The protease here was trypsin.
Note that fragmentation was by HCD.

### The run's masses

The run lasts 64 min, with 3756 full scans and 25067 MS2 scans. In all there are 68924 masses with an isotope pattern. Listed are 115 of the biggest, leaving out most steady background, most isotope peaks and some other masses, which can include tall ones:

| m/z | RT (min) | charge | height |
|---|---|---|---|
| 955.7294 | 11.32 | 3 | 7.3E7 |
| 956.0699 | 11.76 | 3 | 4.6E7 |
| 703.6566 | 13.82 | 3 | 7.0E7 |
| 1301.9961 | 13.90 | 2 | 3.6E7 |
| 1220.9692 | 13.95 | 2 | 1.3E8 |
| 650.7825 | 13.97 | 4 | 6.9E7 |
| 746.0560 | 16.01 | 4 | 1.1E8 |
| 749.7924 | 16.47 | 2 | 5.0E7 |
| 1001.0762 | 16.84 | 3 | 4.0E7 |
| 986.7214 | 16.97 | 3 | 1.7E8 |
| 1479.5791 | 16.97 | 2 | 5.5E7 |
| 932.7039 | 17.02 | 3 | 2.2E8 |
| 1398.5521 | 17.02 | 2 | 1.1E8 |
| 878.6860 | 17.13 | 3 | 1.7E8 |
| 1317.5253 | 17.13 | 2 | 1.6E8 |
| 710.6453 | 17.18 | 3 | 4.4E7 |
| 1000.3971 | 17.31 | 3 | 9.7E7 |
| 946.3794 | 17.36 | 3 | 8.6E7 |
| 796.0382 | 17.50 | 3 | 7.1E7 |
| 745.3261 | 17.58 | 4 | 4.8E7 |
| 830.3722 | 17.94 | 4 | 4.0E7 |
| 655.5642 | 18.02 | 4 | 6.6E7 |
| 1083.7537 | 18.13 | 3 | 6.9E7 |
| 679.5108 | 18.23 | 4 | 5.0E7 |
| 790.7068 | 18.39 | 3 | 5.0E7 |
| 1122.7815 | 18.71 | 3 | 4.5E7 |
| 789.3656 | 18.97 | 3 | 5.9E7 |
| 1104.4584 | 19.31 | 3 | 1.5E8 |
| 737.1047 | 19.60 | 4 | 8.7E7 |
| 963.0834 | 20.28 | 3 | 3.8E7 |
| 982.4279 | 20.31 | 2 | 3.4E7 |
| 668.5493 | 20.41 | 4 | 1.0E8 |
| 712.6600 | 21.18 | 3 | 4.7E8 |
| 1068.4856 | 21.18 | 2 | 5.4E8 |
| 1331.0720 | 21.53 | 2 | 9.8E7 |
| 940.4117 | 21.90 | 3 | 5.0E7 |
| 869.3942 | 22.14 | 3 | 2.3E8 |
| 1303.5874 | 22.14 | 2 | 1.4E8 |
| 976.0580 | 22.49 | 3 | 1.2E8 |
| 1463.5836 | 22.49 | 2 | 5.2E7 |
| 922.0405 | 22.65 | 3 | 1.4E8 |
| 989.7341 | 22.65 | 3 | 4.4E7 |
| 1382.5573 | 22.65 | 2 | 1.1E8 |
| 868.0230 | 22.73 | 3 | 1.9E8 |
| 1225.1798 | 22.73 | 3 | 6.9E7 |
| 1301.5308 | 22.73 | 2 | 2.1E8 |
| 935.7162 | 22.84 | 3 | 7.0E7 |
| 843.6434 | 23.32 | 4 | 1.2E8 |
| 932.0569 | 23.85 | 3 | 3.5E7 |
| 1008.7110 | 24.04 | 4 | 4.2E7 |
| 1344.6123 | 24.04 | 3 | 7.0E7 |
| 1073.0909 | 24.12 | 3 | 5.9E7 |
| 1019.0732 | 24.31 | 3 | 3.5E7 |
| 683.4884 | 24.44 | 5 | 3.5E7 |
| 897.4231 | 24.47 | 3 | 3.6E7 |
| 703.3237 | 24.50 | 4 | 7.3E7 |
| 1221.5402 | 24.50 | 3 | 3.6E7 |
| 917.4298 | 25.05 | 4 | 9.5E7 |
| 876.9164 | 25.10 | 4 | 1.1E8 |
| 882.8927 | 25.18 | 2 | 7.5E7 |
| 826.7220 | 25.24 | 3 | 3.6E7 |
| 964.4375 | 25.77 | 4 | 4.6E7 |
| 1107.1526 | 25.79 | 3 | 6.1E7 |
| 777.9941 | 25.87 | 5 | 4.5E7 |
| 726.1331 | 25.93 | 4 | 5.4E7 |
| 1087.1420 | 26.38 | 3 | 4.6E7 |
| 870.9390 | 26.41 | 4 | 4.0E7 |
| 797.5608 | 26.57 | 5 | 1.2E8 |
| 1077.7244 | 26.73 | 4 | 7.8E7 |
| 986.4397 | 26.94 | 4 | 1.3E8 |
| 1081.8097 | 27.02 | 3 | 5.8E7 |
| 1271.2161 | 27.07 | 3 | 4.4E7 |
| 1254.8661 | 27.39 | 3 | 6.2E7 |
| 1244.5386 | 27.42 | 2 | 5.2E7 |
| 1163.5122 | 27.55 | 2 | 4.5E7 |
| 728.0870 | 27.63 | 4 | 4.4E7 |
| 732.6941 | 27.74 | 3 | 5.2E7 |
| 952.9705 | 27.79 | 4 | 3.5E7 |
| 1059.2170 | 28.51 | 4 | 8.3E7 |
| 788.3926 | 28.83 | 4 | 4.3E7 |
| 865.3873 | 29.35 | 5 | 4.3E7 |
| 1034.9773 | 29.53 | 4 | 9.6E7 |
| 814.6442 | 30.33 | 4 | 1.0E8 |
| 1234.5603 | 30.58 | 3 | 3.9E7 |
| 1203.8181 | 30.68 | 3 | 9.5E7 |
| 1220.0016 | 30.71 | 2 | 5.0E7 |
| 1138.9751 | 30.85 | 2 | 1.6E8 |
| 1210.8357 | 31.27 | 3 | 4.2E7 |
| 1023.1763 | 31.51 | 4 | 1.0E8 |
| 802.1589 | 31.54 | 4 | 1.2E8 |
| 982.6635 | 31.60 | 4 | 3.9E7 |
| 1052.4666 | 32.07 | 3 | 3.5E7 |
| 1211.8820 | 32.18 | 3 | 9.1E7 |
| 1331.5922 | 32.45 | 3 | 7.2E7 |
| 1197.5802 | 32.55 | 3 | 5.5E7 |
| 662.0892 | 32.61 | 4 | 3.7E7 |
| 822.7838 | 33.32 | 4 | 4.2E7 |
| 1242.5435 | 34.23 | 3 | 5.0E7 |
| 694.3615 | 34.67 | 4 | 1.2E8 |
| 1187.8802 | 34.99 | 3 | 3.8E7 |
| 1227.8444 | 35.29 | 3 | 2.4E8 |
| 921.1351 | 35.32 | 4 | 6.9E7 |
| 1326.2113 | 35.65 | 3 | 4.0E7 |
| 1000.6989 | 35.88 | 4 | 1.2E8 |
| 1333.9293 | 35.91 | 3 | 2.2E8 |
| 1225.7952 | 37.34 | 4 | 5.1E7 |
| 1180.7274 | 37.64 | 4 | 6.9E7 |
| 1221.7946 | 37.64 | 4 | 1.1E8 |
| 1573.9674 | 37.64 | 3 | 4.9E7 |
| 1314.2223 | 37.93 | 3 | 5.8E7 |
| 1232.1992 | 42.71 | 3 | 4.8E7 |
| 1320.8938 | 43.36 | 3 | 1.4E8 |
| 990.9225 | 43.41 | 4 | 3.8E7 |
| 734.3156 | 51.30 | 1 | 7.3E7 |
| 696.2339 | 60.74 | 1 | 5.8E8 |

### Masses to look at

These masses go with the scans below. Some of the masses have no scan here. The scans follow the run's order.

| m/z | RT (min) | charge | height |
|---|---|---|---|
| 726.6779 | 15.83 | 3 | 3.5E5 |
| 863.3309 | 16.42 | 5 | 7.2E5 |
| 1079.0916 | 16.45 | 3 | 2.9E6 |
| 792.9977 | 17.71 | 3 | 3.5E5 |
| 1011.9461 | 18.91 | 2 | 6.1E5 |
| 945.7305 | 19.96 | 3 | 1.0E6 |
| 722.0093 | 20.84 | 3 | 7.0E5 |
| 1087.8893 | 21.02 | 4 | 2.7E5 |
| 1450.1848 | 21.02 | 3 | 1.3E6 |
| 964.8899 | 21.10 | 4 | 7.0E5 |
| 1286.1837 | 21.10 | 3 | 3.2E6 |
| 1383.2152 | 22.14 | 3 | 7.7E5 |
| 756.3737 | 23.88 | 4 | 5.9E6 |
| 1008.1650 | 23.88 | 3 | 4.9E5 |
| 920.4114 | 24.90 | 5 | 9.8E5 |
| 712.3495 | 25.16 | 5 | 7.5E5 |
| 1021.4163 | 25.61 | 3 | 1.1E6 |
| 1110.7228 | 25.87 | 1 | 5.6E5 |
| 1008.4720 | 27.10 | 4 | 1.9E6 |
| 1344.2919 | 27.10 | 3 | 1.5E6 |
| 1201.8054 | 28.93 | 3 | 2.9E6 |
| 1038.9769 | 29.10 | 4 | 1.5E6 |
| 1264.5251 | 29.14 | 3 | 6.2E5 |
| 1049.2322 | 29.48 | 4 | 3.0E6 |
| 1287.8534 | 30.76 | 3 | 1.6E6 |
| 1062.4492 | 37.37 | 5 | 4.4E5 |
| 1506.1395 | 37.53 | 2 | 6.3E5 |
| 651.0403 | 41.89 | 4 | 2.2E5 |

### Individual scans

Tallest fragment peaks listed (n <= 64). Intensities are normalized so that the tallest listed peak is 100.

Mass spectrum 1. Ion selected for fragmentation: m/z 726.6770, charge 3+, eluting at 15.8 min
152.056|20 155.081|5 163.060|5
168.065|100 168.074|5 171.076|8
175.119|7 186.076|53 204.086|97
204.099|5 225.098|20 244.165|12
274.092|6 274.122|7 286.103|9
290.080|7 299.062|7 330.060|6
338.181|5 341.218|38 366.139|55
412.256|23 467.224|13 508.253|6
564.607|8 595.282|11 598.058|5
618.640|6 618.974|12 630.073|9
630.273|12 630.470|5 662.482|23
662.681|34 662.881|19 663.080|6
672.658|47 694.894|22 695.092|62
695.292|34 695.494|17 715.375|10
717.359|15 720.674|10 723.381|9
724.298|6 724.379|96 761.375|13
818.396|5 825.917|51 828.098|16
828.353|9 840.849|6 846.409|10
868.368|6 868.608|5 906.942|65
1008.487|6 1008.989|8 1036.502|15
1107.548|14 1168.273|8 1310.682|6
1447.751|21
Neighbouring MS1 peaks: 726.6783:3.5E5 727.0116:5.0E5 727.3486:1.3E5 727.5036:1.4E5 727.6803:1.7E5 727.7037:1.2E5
ID: HSLEQKPTDAPPK, carrying O-linked sugar of composition HexNAc2Hex2 (+730.264 Da) at an undetermined site
Assignment confidence: fairly high, 90%
Peak identities: 168.065 HexNAc-2H2O, 204.086 HexNAc, 724.379 Y0^2+, 366.139 HexHexNAc, 186.076 HexNAc-H2O, 825.917 Y1^2+, 341.218 y3, 412.256 y4, 1447.751 Y0, 225.098 b2, 1036.502 b9, 1107.548 b10, 467.224 b4, 244.165 y2, 595.282 b5, 723.381 b6, 1310.682 y12, 338.181 b3

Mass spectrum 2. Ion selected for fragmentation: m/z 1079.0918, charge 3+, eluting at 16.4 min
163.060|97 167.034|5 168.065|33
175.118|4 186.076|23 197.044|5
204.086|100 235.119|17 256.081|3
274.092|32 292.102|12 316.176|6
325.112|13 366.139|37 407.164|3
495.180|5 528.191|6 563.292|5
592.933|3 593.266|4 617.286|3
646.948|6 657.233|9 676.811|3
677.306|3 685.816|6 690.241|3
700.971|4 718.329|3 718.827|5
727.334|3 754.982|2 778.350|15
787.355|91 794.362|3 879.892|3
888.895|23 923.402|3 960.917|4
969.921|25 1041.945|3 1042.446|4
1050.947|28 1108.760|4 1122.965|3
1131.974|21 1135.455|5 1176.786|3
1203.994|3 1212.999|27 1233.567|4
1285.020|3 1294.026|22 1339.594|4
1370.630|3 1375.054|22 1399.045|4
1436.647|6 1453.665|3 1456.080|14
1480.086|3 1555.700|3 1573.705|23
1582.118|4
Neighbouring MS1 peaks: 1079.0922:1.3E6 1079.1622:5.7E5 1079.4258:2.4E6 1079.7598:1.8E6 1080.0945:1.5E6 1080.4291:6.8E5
ID: HPVNEC(cam)APYQR with an N-glycan of about 1865 Da, composition not settled
Assignment confidence: fairly high, 90%
Peak identities: 204.086 HexNAc, 787.355 Y1^2+, 366.139 HexHexNAc, 168.065 HexNAc-2H2O, 1050.947 Y4^2+, 969.921 Y3^2+, 1573.705 Y1, 888.895 Y2^2+, 186.076 HexNAc-H2O, 1131.974 Y5^2+, 235.119 b2, 316.176 b3-18, 528.191 Hex2HexNAc, 646.948 Y3^3+, 685.816 Y0^2+, 563.292 y4, 1233.567 y10, 593.266 Y2^3+ M+1, 700.971 Y4^3+, 175.118 y1, 592.933 Y2^3+, 794.362 y6, 1370.630 Y0, 617.286 y10^2+, 923.402 y7, 754.982 Y5^3+

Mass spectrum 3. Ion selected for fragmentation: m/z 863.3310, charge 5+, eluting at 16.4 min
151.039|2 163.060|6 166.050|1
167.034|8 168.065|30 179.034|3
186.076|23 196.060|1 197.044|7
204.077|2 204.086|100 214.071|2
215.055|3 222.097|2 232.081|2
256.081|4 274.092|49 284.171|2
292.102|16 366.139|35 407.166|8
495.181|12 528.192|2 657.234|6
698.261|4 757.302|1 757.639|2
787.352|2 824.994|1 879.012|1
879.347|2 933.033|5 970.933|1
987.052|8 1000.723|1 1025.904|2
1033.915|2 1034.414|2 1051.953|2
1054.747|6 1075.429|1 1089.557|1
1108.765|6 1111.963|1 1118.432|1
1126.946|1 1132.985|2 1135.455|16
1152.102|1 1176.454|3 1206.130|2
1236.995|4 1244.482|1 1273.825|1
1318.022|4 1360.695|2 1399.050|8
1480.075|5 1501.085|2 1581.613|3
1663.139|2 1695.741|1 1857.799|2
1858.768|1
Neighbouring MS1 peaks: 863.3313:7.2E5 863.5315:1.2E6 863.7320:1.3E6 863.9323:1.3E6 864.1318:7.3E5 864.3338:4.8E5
ID: not identified

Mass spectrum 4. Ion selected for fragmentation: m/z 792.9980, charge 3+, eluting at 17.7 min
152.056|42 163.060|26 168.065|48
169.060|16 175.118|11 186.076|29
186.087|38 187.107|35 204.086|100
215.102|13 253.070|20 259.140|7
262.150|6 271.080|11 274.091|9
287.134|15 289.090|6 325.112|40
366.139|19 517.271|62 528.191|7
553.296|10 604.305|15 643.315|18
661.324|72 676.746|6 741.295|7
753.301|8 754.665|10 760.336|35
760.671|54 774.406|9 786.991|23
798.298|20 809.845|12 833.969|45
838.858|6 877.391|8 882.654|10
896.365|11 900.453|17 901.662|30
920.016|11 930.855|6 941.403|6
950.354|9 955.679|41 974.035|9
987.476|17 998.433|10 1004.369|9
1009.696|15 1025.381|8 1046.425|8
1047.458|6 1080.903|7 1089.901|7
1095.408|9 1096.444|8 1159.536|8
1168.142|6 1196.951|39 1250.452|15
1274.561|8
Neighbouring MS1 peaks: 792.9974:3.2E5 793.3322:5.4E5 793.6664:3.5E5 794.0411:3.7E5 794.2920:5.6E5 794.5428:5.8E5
ID: GQTPNHNQQDGDSGS(ph)LGSPSASR
Assignment confidence: fairly high, 95%
Peak identities: 661.324 y7, 517.271 y5, 760.671 precursor-98^3+ M+1, 186.087 b2, 760.336 precursor-98^3+, 786.991 precursor-18^3+, 643.315 y7-18, 900.453 y10-98, 987.476 y11-98, 169.060 b2-17, 287.134 b3, 604.305 y6, 809.845 b16-98^2+, 175.118 y1, 998.433 y10, 774.406 y8, 1159.536 y13-98, 877.391 b8, 753.301 b15-98^2+, 1096.444 y21^2+, 1274.561 y14-98, 259.140 y5^2+, 941.403 y9, 930.855 b18^2+, 262.150 y2, 1047.458 y21-98^2+

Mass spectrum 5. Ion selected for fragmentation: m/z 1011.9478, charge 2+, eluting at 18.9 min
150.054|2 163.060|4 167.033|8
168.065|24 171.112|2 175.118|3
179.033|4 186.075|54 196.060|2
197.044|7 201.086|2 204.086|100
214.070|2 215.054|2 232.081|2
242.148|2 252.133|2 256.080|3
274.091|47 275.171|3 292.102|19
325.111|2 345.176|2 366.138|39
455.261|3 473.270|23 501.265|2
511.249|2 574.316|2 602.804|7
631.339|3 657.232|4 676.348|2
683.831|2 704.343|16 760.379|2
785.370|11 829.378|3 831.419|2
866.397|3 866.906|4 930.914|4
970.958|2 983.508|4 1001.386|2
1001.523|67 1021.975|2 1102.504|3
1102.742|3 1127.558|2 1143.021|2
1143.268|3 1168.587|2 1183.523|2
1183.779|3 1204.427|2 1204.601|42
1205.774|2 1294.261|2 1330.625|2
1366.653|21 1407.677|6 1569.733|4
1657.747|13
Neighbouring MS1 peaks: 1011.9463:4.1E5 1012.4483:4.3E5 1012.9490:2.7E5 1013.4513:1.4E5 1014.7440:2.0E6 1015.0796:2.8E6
ID: GLAEGTPTAGK with O-linked sugar of composition HexNAc2Hex2NeuAc1 (+1021.360 Da) (unlocalised)
Assignment confidence: fairly high, 90%
Peak identities: 204.086 HexNAc, 1001.523 Y0, 186.075 HexNAc-H2O, 274.091 NeuAc-H2O, 1204.601 Y1, 366.138 HexHexNAc, 168.065 HexNAc-2H2O, 473.270 y5, 292.102 NeuAc, 602.804 Y1^2+, 657.232 HexHexNAcNeuAc, 631.339 y7, 275.171 y3, 455.261 y5-18, 242.148 b3, 574.316 y6, 501.265 Y0^2+, 831.419 y9, 171.112 b2, 511.249 b6-18, 760.379 y8, 201.086 int AE

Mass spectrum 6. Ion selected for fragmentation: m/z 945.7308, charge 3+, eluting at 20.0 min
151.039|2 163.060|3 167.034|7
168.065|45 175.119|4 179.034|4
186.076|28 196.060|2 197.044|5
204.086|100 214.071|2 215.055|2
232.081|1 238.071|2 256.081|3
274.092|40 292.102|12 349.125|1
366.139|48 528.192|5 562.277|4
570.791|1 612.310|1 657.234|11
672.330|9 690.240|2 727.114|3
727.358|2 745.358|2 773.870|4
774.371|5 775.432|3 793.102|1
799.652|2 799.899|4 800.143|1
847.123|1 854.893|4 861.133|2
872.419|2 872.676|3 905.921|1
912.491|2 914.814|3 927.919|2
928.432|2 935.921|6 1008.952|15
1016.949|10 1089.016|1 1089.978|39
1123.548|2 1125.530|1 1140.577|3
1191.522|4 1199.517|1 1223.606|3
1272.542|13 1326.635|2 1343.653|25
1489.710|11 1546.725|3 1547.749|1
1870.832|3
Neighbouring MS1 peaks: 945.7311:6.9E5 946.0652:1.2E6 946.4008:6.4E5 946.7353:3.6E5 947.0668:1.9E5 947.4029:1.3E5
ID: NN(HexNAc3Hex4Fuc1NeuAc1)HTASILDR
Assignment confidence: fairly high, 90%
Peak identities: 204.086 HexNAc, 366.139 HexHexNAc, 168.065 HexNAc-2H2O, 274.092 NeuAc-H2O, 186.076 HexNAc-H2O, 1343.653 Y1, 292.102 NeuAc, 1489.710 Y1+Fuc, 657.234 HexHexNAcNeuAc, 1016.949 Y5^2+, 672.330 Y1^2+, 935.921 Y4^2+, 528.192 Hex2HexNAc, 774.371 Y2^2+ M+1, 773.870 Y2^2+, 854.893 Y3^2+, 175.119 y1, 1140.577 Y0, 775.432 y7, 1870.832 Y4, 1546.725 Y2, 912.491 y8, 745.358 Y1+Fuc^2+, 570.791 Y0^2+, 349.125 b3-17

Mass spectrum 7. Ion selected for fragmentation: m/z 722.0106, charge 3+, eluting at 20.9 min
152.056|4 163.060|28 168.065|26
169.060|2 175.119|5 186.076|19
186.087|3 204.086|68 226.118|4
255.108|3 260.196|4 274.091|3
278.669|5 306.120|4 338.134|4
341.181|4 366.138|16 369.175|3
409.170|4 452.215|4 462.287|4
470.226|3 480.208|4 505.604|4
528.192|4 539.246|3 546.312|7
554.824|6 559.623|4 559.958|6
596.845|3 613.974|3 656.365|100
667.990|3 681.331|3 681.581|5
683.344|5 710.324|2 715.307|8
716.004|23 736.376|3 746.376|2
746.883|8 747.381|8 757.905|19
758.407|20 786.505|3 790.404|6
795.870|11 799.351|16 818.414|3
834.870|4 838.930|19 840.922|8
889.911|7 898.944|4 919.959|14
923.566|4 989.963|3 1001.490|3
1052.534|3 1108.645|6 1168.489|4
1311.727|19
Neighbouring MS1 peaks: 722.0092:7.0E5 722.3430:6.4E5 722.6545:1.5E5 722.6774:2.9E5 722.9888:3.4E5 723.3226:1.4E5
ID: AN(HexNAc2Hex4)HSGAVVLLK with an M+1 precursor
Assignment confidence: fairly high, 90%
Peak identities: 656.365 Y1^2+, 204.086 HexNAc, 168.065 HexNAc-2H2O, 758.407 Y2^2+ M+1, 838.930 Y3^2+, 1311.727 Y1, 186.076 HexNAc-H2O, 757.905 Y2^2+, 366.138 HexHexNAc, 919.959 Y4^2+, 559.958 Y3^3+ M+1, 1108.645 Y0, 554.824 Y0^2+, 559.623 Y3^3+, 528.192 Hex2HexNAc, 923.566 y9, 260.196 y2, 505.604 Y2^3+, 462.287 y9^2+, 306.120 b3-17, 736.376 b8, 186.087 b2, 786.505 y8, 169.060 b2-17

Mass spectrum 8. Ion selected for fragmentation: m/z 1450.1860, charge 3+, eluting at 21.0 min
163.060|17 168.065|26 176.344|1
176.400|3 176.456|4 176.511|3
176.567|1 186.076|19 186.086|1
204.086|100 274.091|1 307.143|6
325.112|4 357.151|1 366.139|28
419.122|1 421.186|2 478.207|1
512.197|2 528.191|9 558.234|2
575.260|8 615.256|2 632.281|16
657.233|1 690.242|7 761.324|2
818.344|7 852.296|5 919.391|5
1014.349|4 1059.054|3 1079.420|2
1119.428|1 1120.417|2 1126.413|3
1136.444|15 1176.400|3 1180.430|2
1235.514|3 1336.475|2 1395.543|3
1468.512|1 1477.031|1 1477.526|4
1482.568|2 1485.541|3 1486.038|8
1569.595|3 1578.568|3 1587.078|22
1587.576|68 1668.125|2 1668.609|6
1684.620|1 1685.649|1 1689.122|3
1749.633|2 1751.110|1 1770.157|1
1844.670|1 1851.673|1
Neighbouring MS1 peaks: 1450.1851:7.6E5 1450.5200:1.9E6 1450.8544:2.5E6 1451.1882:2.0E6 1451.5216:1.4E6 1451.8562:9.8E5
ID: NANGSYTC(cam)EEC(cam)DSSC(cam)VGC(cam)TGEGPGNC(cam)K with an N-glycan of about 1378 Da, composition not settled
Assignment confidence: fairly high, 90%
Peak identities: 204.086 HexNAc, 1587.576 Y1^2+ M+1, 366.139 HexHexNAc, 168.065 HexNAc-2H2O, 1587.078 Y1^2+, 186.076 HexNAc-H2O, 632.281 y6, 1136.444 y11, 528.191 Hex2HexNAc, 575.260 y5, 1486.038 Y0^2+ M+1, 818.344 y8, 307.143 y2, 919.391 y9, 1485.541 Y0^2+, 1126.413 b10, 1235.514 y12, 1569.595 y15, 1395.543 y13, 1079.420 y10, 761.324 y7, 421.186 y3, 615.256 y6-17, 1482.568 y14, 558.234 y5-17, 1844.670 y17, 357.151 b4, 478.207 y4, 186.086 b2, 419.122 int C(cam)EE, 1684.620 y16

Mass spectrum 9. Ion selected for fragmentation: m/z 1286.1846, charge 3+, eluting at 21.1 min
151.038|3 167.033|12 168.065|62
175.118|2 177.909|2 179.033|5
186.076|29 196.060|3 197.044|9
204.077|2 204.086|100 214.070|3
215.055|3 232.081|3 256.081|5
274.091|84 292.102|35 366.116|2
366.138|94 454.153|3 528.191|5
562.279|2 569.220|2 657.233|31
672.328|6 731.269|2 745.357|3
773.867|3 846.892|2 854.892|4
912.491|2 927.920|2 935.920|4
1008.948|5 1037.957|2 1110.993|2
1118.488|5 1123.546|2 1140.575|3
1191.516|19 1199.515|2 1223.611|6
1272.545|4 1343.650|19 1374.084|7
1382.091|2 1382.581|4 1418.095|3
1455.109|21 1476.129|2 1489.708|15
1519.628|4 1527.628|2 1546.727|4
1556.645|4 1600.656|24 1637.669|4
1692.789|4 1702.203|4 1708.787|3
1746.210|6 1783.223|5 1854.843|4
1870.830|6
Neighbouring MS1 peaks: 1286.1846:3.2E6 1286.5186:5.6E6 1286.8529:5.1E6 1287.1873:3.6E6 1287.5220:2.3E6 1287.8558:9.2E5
ID: NN(HexNAc5Hex6Fuc1NeuAc2)HTASILDR
Assignment confidence: fairly high, 90%
Peak identities: 204.086 HexNAc, 366.138 HexHexNAc, 274.091 NeuAc-H2O, 168.065 HexNAc-2H2O, 292.102 NeuAc, 657.233 HexHexNAcNeuAc, 186.076 HexNAc-H2O, 1343.650 Y1, 1489.708 Y1+Fuc, 672.328 Y1^2+, 1870.830 Y4, 528.191 Hex2HexNAc, 935.920 Y4^2+, 1692.789 Y2+Fuc, 854.892 Y3^2+, 1546.727 Y2, 1708.787 Y3, 745.357 Y1+Fuc^2+, 1140.575 Y0, 773.867 Y2^2+, 846.892 Y2+Fuc^2+, 175.118 y1, 912.491 y8

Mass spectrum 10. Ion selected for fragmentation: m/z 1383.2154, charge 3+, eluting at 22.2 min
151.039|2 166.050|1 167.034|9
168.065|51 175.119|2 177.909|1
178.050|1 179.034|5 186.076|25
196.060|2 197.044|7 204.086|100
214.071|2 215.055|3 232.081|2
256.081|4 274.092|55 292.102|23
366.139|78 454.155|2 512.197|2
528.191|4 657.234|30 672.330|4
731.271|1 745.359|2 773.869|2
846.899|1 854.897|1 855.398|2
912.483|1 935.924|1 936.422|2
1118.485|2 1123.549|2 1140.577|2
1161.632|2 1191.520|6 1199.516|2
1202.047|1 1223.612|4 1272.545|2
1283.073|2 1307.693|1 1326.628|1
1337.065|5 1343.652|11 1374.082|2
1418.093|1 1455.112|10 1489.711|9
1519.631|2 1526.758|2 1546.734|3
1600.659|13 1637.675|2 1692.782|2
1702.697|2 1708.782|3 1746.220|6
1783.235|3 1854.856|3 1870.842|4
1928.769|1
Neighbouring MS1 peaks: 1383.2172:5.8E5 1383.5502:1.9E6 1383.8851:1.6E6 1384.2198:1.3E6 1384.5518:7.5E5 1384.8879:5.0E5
ID: NN(HexNAc5Hex6Fuc1NeuAc3)HTASILDR
Assignment confidence: fairly high, 90%
Peak identities: 204.086 HexNAc, 366.139 HexHexNAc, 274.092 NeuAc-H2O, 168.065 HexNAc-2H2O, 657.234 HexHexNAcNeuAc, 186.076 HexNAc-H2O, 292.102 NeuAc, 1343.652 Y1, 1489.711 Y1+Fuc, 672.330 Y1^2+, 528.191 Hex2HexNAc, 1870.842 Y4, 1546.734 Y2, 1708.782 Y3, 1692.782 Y2+Fuc, 175.119 y1, 936.422 Y4^2+ M+1, 512.197 HexHexNAcFuc, 745.359 Y1+Fuc^2+, 855.398 Y3^2+ M+1, 773.869 Y2^2+, 1140.577 Y0, 846.899 Y2+Fuc^2+, 935.924 Y4^2+, 854.897 Y3^2+, 912.483 y8

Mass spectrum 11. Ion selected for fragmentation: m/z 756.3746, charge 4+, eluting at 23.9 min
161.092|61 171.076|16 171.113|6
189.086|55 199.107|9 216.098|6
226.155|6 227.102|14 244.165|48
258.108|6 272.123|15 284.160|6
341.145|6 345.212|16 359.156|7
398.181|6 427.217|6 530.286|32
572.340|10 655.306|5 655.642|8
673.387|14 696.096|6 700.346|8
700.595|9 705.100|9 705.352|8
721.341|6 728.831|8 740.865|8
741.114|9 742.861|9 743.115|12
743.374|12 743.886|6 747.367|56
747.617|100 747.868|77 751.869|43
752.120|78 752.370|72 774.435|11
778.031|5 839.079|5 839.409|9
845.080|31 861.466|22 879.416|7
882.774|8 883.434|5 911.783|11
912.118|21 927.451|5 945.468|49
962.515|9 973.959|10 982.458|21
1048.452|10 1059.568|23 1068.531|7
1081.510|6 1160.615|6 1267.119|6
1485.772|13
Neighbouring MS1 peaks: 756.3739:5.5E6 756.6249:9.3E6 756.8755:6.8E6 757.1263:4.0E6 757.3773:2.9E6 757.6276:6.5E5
ID: TSTSLPYHTSSTHHPEVTPTSTTNITPK
Assignment confidence: high, 99%
Peak identities: 752.120 precursor-17^4+, 752.370 precursor-17^4+ M+1, 161.092 a2, 189.086 b2, 945.468 y26^3+, 244.165 y2, 751.869 precursor-18^4+, 530.286 y10^2+, 845.080 y23^3+, 1059.568 y10, 861.466 y8, 982.458 b18^2+, 912.118 y25^3+ M+1, 171.076 b2-18, 345.212 y3, 272.123 b3-18, 227.102 int PE, 673.387 y6, 1485.772 y14, 774.435 y7, 911.783 y25^3+, 572.340 y5, 962.515 y9, 199.107 int TP, 882.774 y24^3+, 655.642 b18^3+ M+1, 1068.531 y20^2+, 359.156 b4-18, 1160.615 y11, 226.155 y2-18, 171.113 int TP-28, 721.341 b20^3+, 398.181 int PYH, 427.217 int PEVT, 216.098 int TN, 1081.510 b20^2+, 1267.119 y23^2+, 655.306 b18^3+

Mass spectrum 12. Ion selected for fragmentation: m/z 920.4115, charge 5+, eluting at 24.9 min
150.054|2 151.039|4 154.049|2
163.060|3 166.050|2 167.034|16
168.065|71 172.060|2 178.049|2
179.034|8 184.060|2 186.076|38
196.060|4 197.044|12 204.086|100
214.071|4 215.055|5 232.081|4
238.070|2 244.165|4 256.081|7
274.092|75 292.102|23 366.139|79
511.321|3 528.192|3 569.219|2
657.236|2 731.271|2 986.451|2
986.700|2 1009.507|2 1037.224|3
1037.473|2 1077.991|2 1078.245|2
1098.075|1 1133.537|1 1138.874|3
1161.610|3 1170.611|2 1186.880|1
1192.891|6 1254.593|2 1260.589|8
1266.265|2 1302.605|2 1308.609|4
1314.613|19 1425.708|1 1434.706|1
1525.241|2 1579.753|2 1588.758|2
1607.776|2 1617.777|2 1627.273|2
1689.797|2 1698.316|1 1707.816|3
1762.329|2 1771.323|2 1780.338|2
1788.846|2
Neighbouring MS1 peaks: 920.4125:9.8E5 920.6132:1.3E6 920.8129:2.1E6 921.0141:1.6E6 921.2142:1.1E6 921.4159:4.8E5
ID: no peptide assigned

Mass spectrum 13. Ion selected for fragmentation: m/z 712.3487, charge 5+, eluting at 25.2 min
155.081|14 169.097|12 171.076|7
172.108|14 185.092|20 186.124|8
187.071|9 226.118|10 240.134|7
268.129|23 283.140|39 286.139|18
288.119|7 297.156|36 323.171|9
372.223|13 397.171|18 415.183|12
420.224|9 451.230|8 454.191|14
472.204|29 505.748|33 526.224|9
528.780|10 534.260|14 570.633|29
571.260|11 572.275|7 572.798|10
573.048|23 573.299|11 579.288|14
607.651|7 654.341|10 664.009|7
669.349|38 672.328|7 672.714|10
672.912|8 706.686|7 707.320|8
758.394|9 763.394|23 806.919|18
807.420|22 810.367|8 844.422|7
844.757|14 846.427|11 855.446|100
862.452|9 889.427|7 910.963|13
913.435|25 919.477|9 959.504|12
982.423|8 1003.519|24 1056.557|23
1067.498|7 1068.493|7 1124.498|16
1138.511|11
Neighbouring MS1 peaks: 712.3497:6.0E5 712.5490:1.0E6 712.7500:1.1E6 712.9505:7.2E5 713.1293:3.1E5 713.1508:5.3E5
ID: (ac)-AATEGVGEAAQGGEPGQPAQPPPQPHPPPPQQQHK
Assignment confidence: fairly high, 90%
Peak identities: 855.446 y15^2+, 283.140 int PGQ, 669.349 y18^3+, 297.156 int QPA, 472.204 b5, 570.633 y15^3+, 1003.519 y18^2+, 1056.557 y9, 268.129 b3-18, 763.394 y21^3+, 807.420 y14^2+ M+1, 185.092 b2, 286.139 b3, 806.919 y14^2+, 397.171 b4-18, 844.757 y24^3+ M+1, 454.191 b5-18, 579.288 int PPQQQ, 155.081 int PG, 910.963 y16-17^2+, 959.504 y8, 169.097 int PA, 415.183 b4, 528.780 y9^2+, 226.118 int QP, 187.071 int EG, 420.224 int QPPP, 919.477 y16^2+, 323.171 int QPP, 758.394 y13^2+, 862.452 y7, 451.230 int PPQQ, 810.367 b9-18, 844.422 y24^3+, 288.119 int TEG

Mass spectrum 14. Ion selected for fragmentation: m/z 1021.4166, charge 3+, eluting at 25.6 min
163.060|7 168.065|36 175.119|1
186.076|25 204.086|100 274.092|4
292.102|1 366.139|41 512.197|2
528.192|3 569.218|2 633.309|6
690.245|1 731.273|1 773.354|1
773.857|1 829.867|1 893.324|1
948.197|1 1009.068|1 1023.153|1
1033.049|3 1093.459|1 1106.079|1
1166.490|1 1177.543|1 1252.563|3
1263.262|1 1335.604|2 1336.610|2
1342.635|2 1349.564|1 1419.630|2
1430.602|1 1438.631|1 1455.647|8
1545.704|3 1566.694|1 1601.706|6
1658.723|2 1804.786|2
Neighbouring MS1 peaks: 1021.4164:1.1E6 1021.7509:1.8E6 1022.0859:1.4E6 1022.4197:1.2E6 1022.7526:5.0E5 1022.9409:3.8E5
ID: NFTAADWGQSR, glycosylated (about 1810 Da of glycan, composition uncertain)
Assignment confidence: fairly high, 90%
Peak identities: 204.086 HexNAc, 366.139 HexHexNAc, 168.065 HexNAc-2H2O, 186.076 HexNAc-H2O, 1455.647 Y1, 633.309 y5, 1601.706 Y1+Fuc, 528.192 Hex2HexNAc, 1252.563 Y0, 1804.786 Y2+Fuc, 1658.723 Y2, 512.197 HexHexNAcFuc, 829.867 Y2^2+, 175.119 y1

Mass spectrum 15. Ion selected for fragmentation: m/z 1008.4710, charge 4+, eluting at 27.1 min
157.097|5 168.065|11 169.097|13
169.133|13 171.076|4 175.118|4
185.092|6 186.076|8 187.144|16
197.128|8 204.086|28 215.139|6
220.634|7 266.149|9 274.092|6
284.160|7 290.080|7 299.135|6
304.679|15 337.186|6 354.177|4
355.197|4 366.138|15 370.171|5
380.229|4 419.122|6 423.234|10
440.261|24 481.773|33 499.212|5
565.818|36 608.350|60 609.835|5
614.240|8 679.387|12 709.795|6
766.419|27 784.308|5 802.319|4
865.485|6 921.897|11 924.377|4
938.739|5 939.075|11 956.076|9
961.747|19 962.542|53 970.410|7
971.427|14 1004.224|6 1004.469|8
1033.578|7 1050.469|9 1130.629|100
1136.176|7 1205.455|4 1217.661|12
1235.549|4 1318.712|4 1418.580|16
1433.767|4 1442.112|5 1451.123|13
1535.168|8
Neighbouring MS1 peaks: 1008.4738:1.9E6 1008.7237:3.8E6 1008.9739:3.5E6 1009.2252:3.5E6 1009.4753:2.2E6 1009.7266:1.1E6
ID: TLC(cam)EEEEEGQGRPQQAVASPSNAEDTSPAPVSAPAPPAR
Assignment confidence: fairly high, 90%
Peak identities: 1130.629 y12, 608.350 y6, 962.542 y10, 565.818 y12^2+, 481.773 y10^2+, 766.419 y8, 440.261 y4, 187.144 a2, 1418.580 b12, 304.679 y6^2+, 971.427 b17^2+, 169.097 int PA, 1451.123 b27^2+, 1217.661 y13, 679.387 y7, 921.897 b16^2+, 423.234 y4-17, 1050.469 b19^2+, 266.149 int PAP, 197.128 b2-18, 1535.168 b29^2+, 614.240 int PSNAED, 284.160 int PVS, 1033.578 y11, 220.634 y4^2+, 290.080 int C(cam)E, 215.139 b2, 337.186 int APAP, 419.122 int C(cam)EE, 709.795 b12^2+, 299.135 int PSN, 865.485 y9, 185.092 int SP, 370.171 int PSNA, 499.212 int PSNAE, 157.097 int SP-28, 1442.112 b27-18^2+, 355.197 int VASP, 1205.455 b10, 175.118 y1, 1318.712 y14, 354.177 int PQQ

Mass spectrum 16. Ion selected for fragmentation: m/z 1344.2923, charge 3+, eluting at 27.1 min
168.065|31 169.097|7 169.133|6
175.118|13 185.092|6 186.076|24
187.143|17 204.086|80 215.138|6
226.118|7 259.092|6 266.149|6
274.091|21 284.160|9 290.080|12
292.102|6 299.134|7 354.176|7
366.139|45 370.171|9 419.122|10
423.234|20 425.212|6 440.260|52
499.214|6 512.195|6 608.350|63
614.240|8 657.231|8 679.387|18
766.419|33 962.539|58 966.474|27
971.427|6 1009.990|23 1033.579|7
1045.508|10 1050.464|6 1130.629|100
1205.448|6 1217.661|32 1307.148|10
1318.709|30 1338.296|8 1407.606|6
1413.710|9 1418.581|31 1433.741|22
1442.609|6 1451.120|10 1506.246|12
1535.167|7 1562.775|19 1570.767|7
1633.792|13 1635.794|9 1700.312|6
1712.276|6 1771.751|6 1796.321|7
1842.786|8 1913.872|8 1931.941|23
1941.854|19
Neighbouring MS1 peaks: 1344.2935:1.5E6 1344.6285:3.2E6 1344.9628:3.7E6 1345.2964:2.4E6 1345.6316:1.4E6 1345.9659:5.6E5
The same neutral mass as scan 15, in a different charge state and at about the same time. The peaks in common include that scan's y6, y7, y8, y10, y11, y12, y13 and y14.
ID: TLC(cam)EEEEEGQGRPQQAVASPSNAEDTSPAPVSAPAPPAR
Assignment confidence: high, 99%
Peak identities: 1130.629 y12, 608.350 y6, 962.539 y10, 440.260 y4, 766.419 y8, 1217.661 y13, 1418.581 b12, 1318.709 y14, 966.474 y20^2+, 1931.941 y20, 1009.990 y21^2+, 1433.741 y15, 423.234 y4-17, 1941.854 b17, 1562.775 y16, 679.387 y7, 187.143 a2, 175.118 y1, 290.080 int C(cam)E, 1506.246 y31^2+, 1307.148 y27^2+, 1045.508 y22^2+, 1451.120 b27^2+, 419.122 int C(cam)EE, 284.160 int PVS, 1413.710 y29^2+, 370.171 int PSNA, 1842.786 b16, 614.240 int PSNAED, 1913.872 a17, 1338.296 precursor-18^3+, 299.134 int PSN, 1033.579 y11, 1535.167 b29^2+, 354.176 int PQQ, 1796.321 b35^2+, 226.118 int PQ, 169.097 int PA, 1570.767 y32^2+, 215.138 b2, 185.092 int SP, 1050.464 b19^2+, 971.427 b17^2+, 259.092 int EE, 425.212 int PQQA, 1442.609 b27-17^2+, 1407.606 b26^2+, 1771.751 b15, 1712.276 b33^2+, 499.214 int PSNAE, 266.149 int PAP

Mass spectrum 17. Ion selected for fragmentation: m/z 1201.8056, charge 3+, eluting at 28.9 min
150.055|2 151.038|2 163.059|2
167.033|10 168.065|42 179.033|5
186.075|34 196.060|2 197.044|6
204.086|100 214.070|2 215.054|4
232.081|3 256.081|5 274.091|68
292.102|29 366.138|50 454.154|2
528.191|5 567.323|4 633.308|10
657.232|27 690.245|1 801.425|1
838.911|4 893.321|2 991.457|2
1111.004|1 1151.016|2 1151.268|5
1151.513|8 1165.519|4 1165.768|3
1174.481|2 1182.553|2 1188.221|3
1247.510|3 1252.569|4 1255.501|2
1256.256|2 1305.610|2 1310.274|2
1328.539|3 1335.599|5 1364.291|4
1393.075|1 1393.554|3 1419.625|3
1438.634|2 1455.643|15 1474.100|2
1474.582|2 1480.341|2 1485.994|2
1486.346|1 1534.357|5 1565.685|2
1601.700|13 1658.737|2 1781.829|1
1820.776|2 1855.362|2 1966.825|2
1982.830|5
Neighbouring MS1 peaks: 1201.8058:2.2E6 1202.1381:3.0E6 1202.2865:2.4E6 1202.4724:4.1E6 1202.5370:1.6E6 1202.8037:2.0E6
ID: N(HexNAc4Hex5Fuc1NeuAc2)FTAADWGQSR
Assignment confidence: fairly high, 90%
Peak identities: 204.086 HexNAc, 274.091 NeuAc-H2O, 366.138 HexHexNAc, 168.065 HexNAc-2H2O, 186.075 HexNAc-H2O, 292.102 NeuAc, 657.232 HexHexNAcNeuAc, 1455.643 Y1, 1601.700 Y1+Fuc, 633.308 y5, 528.191 Hex2HexNAc, 1982.830 Y4, 1252.569 Y0, 1820.776 Y3, 1658.737 Y2, 991.457 y9

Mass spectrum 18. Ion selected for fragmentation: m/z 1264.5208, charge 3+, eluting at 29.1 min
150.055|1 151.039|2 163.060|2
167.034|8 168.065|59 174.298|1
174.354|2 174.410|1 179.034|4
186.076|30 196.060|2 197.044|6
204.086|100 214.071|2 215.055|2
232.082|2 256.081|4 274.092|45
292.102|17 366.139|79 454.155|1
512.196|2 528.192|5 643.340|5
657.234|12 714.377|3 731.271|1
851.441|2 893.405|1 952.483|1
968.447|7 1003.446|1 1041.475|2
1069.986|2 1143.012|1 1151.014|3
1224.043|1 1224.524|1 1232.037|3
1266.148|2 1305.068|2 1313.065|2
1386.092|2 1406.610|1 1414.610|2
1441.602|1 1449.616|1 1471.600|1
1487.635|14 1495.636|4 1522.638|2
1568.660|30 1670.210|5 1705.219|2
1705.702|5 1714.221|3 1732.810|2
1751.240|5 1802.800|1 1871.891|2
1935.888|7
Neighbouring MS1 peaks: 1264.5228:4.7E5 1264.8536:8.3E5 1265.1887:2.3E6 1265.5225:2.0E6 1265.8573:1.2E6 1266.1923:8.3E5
ID: none found

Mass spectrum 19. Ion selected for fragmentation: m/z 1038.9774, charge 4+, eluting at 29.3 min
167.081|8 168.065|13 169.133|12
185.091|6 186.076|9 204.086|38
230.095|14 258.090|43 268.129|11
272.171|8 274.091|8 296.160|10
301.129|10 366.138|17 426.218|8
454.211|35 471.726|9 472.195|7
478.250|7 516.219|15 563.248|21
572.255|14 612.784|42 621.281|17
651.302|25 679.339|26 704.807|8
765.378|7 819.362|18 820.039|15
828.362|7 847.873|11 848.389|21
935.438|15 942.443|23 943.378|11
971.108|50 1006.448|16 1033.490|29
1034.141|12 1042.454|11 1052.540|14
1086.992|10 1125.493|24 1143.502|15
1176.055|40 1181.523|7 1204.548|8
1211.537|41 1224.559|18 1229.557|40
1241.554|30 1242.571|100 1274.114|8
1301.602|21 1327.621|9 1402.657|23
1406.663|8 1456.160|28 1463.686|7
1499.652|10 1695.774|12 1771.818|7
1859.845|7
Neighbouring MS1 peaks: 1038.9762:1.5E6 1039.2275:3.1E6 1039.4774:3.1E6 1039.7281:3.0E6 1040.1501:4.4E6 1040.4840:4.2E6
ID: HYTNPSQDVTVPC(cam)PVPSTPPTPSPSTPPTPSP(ox)SC(cam)C(cam)HPR
Assignment confidence: very low, 10%
Not ruled out: HYTNPSQDVTVPC(cam)PVPSTPPTPSPSTP(ox)PTPSPSC(cam)C(cam)HPR, very low, 10%; HYTNPSQDVTVPC(cam)PVPSTPPTPSPSTPP(ox)TPSPSC(cam)C(cam)HPR, very low, 10%; HYTNPSQDVTVPC(cam)PVPSTPPTPSPSTPPTP(ox)SPSC(cam)C(cam)HPR, very low, 10%
These differ only in where the modification sits.
Peak identities under the best match: 1242.571 b11, 971.108 y27^3+, 258.090 int PC(cam), 612.784 b11-18^2+, 1229.557 y23^2+, 454.211 int VPC(cam)P, 1456.160 y27^2+, 1125.493 b10-18, 563.248 b10-18^2+, 848.389 b15^2+, 1224.559 b11-18, 516.219 b4, 820.039 y23^3+, 1143.502 b10, 572.255 b10^2+, 230.095 int PC(cam)-28, 1695.774 b15, 1042.454 b9, 1086.992 y20^2+, 301.129 b2, 1499.652 b13, 296.160 int TPP, 1327.621 y25^2+, 272.171 y2, 167.081 int PS-18, 704.807 y12^2+, 828.362 b7, 472.195 b8^2+, 185.091 int PS

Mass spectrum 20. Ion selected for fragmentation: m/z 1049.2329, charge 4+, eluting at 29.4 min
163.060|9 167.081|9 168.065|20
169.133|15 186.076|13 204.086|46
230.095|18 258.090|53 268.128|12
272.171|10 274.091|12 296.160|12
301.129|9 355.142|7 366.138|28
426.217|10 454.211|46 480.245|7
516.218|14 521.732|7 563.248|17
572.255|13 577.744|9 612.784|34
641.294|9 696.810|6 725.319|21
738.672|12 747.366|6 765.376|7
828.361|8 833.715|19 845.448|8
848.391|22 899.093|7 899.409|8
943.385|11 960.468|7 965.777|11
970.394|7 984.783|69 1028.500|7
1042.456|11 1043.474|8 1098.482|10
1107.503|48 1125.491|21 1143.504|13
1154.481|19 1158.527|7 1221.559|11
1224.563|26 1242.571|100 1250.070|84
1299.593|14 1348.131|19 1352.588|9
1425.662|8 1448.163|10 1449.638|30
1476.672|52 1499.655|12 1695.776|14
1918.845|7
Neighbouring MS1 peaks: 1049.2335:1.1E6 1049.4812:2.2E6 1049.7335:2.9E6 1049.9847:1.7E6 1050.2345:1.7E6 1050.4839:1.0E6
ID: HYTNPSQDVTVPC(cam)PVPSTPPTPSPSTPPTPSPSC(cam)C(cam)H(cam)PR
Assignment confidence: low, 40%
Peak identities: 1242.571 b11, 1250.070 y23^2+, 984.783 y27^3+, 258.090 int PC(cam), 1476.672 y27^2+, 1107.503 y20^2+, 454.211 int VPC(cam)P, 612.784 b11-18^2+, 1449.638 y12, 1224.563 b11-18, 848.391 b15^2+, 725.319 y12^2+, 1125.491 b10-18, 833.715 y23^3+, 1154.481 y9, 1348.131 y25^2+, 230.095 int PC(cam)-28, 563.248 b10-18^2+, 1299.593 y24^2+, 516.218 b4, 1695.776 b15, 572.255 b10^2+, 1143.504 b10, 1499.655 b13, 296.160 int TPP, 738.672 y20^3+, 943.385 b8, 1042.456 b9, 272.171 y2, 1352.588 y11, 301.129 b2, 577.744 y9^2+, 828.361 b7, 970.394 y7, 521.732 b9^2+, 1918.845 y17, 899.093 y25^3+, 480.245 int PSTPP, 355.142 int PC(cam)P

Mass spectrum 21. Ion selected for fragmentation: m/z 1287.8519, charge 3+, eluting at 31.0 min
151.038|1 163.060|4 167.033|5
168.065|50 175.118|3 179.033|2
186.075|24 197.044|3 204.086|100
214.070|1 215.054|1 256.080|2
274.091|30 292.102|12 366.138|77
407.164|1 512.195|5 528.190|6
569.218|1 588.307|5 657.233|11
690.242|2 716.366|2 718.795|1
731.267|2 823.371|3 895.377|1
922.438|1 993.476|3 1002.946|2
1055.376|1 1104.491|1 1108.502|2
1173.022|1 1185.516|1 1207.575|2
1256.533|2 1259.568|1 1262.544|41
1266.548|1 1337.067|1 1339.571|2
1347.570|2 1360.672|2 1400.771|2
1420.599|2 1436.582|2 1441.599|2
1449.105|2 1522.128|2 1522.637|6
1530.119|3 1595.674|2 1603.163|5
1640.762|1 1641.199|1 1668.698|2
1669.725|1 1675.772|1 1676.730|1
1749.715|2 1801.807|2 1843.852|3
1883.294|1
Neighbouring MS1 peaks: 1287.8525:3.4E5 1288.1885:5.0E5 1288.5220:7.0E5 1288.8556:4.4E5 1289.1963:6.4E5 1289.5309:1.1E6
ID: unknown

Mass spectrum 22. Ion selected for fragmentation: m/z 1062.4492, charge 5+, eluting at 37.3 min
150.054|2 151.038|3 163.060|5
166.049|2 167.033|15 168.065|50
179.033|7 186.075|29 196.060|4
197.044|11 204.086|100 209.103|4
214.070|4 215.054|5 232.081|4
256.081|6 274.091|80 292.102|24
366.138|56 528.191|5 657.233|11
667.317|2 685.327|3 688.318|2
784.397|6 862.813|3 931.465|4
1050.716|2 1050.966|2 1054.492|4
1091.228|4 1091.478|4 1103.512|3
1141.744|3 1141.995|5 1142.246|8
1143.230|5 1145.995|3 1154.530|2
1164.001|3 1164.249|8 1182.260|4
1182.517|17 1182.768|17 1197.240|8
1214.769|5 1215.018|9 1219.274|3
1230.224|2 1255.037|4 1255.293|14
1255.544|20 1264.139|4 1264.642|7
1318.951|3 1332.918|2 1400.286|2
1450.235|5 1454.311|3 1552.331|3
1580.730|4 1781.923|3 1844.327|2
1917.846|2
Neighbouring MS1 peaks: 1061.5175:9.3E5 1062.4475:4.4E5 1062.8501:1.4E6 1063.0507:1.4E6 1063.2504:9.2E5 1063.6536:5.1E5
ID: HAELSFVFLTDGVTGN(HexNAc4Hex5Fuc1NeuAc2)DSLHESAHSMR
Assignment confidence: fairly high, 90%
Peak identities: 204.086 HexNAc, 274.091 NeuAc-H2O, 366.138 HexHexNAc, 168.065 HexNAc-2H2O, 186.075 HexNAc-H2O, 292.102 NeuAc, 657.233 HexHexNAcNeuAc, 784.397 b7, 528.191 Hex2HexNAc, 209.103 b2, 1580.730 Y1^2+, 931.465 b8, 685.327 b6, 1154.530 y10, 667.317 b6-18, 1844.327 Y4^2+, 688.318 y6

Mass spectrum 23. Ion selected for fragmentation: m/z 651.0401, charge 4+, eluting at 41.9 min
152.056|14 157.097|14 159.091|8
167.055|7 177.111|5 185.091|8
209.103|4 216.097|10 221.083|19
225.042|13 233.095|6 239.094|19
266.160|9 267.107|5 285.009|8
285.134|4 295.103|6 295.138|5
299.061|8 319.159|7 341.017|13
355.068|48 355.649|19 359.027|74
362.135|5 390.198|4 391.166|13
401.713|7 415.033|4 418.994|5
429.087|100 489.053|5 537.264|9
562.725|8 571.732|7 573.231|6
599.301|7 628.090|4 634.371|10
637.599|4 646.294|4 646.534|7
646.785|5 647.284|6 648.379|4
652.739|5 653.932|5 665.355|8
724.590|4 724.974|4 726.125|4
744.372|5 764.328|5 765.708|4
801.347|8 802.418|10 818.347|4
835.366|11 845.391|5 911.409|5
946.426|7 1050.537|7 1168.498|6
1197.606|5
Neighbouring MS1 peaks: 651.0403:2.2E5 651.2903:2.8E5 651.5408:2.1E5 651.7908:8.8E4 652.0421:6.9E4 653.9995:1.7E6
ID: PSQMEHAMETMMFTFHKFAGDK
Assignment confidence: high, 99%
Peak identities: 355.649 b6^2+, 157.097 a2, 391.166 b7^2+, 835.366 y21^3+, 802.418 y7, 537.264 y5, 665.355 y6, 185.091 b2, 562.725 b10-18^2+, 401.713 y7^2+, 646.534 precursor-18^4+, 571.732 b10^2+, 319.159 y3, 946.426 y16^2+, 1050.537 y9, 599.301 y10^2+, 573.231 b5, 646.785 precursor-17^4+, 1197.606 y10, 362.135 int MET, 845.391 y14^2+, 295.138 b3-18, 390.198 y4

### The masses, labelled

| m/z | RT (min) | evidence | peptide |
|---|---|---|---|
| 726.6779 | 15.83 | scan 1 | HSLEQKPTDAPPK plus O-linked sugar of composition HexNAc2Hex2 (+730.264 Da), site not determined |
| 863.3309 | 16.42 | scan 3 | unassigned |
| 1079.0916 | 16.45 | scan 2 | HPVNEC(cam)APYQR, glycosylated (about 1865 Da of glycan, composition uncertain) |
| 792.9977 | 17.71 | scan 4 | GQTPNHNQQDGDSGS(ph)LGSPSASR |
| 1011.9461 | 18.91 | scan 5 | GLAEGTPTAGK plus O-linked sugar of composition HexNAc2Hex2NeuAc1 (+1021.360 Da), site not determined |
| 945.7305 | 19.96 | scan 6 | NN(HexNAc3Hex4Fuc1NeuAc1)HTASILDR |
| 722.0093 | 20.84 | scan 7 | AN(HexNAc2Hex4)HSGAVVLLK with an M+1 precursor |
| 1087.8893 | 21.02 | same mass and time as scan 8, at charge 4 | NANGSYTC(cam)EEC(cam)DSSC(cam)VGC(cam)TGEGPGNC(cam)K plus an N-glycan near 1378 Da; its composition is open |
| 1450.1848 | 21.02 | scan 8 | NANGSYTC(cam)EEC(cam)DSSC(cam)VGC(cam)TGEGPGNC(cam)K carrying about 1378 Da of N-glycan of unsettled composition |
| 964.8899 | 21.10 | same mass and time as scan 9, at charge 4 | NN(HexNAc5Hex6Fuc1NeuAc2)HTASILDR |
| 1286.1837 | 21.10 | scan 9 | NN(HexNAc5Hex6Fuc1NeuAc2)HTASILDR |
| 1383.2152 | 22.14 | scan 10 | NN(HexNAc5Hex6Fuc1NeuAc3)HTASILDR |
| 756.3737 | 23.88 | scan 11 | TSTSLPYHTSSTHHPEVTPTSTTNITPK |
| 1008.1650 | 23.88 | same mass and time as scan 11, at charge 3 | TSTSLPYHTSSTHHPEVTPTSTTNITPK |
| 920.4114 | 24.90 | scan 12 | unassigned |
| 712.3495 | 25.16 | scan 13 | (ac)-AATEGVGEAAQGGEPGQPAQPPPQPHPPPPQQQHK |
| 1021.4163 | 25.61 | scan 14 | NFTAADWGQSR with an N-glycan of about 1810 Da, composition not settled |
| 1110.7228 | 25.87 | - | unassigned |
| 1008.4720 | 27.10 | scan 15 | TLC(cam)EEEEEGQGRPQQAVASPSNAEDTSPAPVSAPAPPAR |
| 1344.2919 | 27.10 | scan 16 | TLC(cam)EEEEEGQGRPQQAVASPSNAEDTSPAPVSAPAPPAR |
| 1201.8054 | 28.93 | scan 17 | N(HexNAc4Hex5Fuc1NeuAc2)FTAADWGQSR |
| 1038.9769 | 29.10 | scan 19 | HYTNPSQDVTVPC(cam)PVPSTPPTPSPSTPPTPSP(ox)SC(cam)C(cam)HPR (only a guess) |
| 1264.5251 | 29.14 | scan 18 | unassigned |
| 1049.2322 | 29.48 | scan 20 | HYTNPSQDVTVPC(cam)PVPSTPPTPSPSTPPTPSPSC(cam)C(cam)H(cam)PR (only a guess) |
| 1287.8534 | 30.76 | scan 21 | unassigned |
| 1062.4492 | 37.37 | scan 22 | HAELSFVFLTDGVTGN(HexNAc4Hex5Fuc1NeuAc2)DSLHESAHSMR |
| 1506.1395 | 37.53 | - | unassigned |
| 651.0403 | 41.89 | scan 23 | PSQMEHAMETMMFTFHKFAGDK |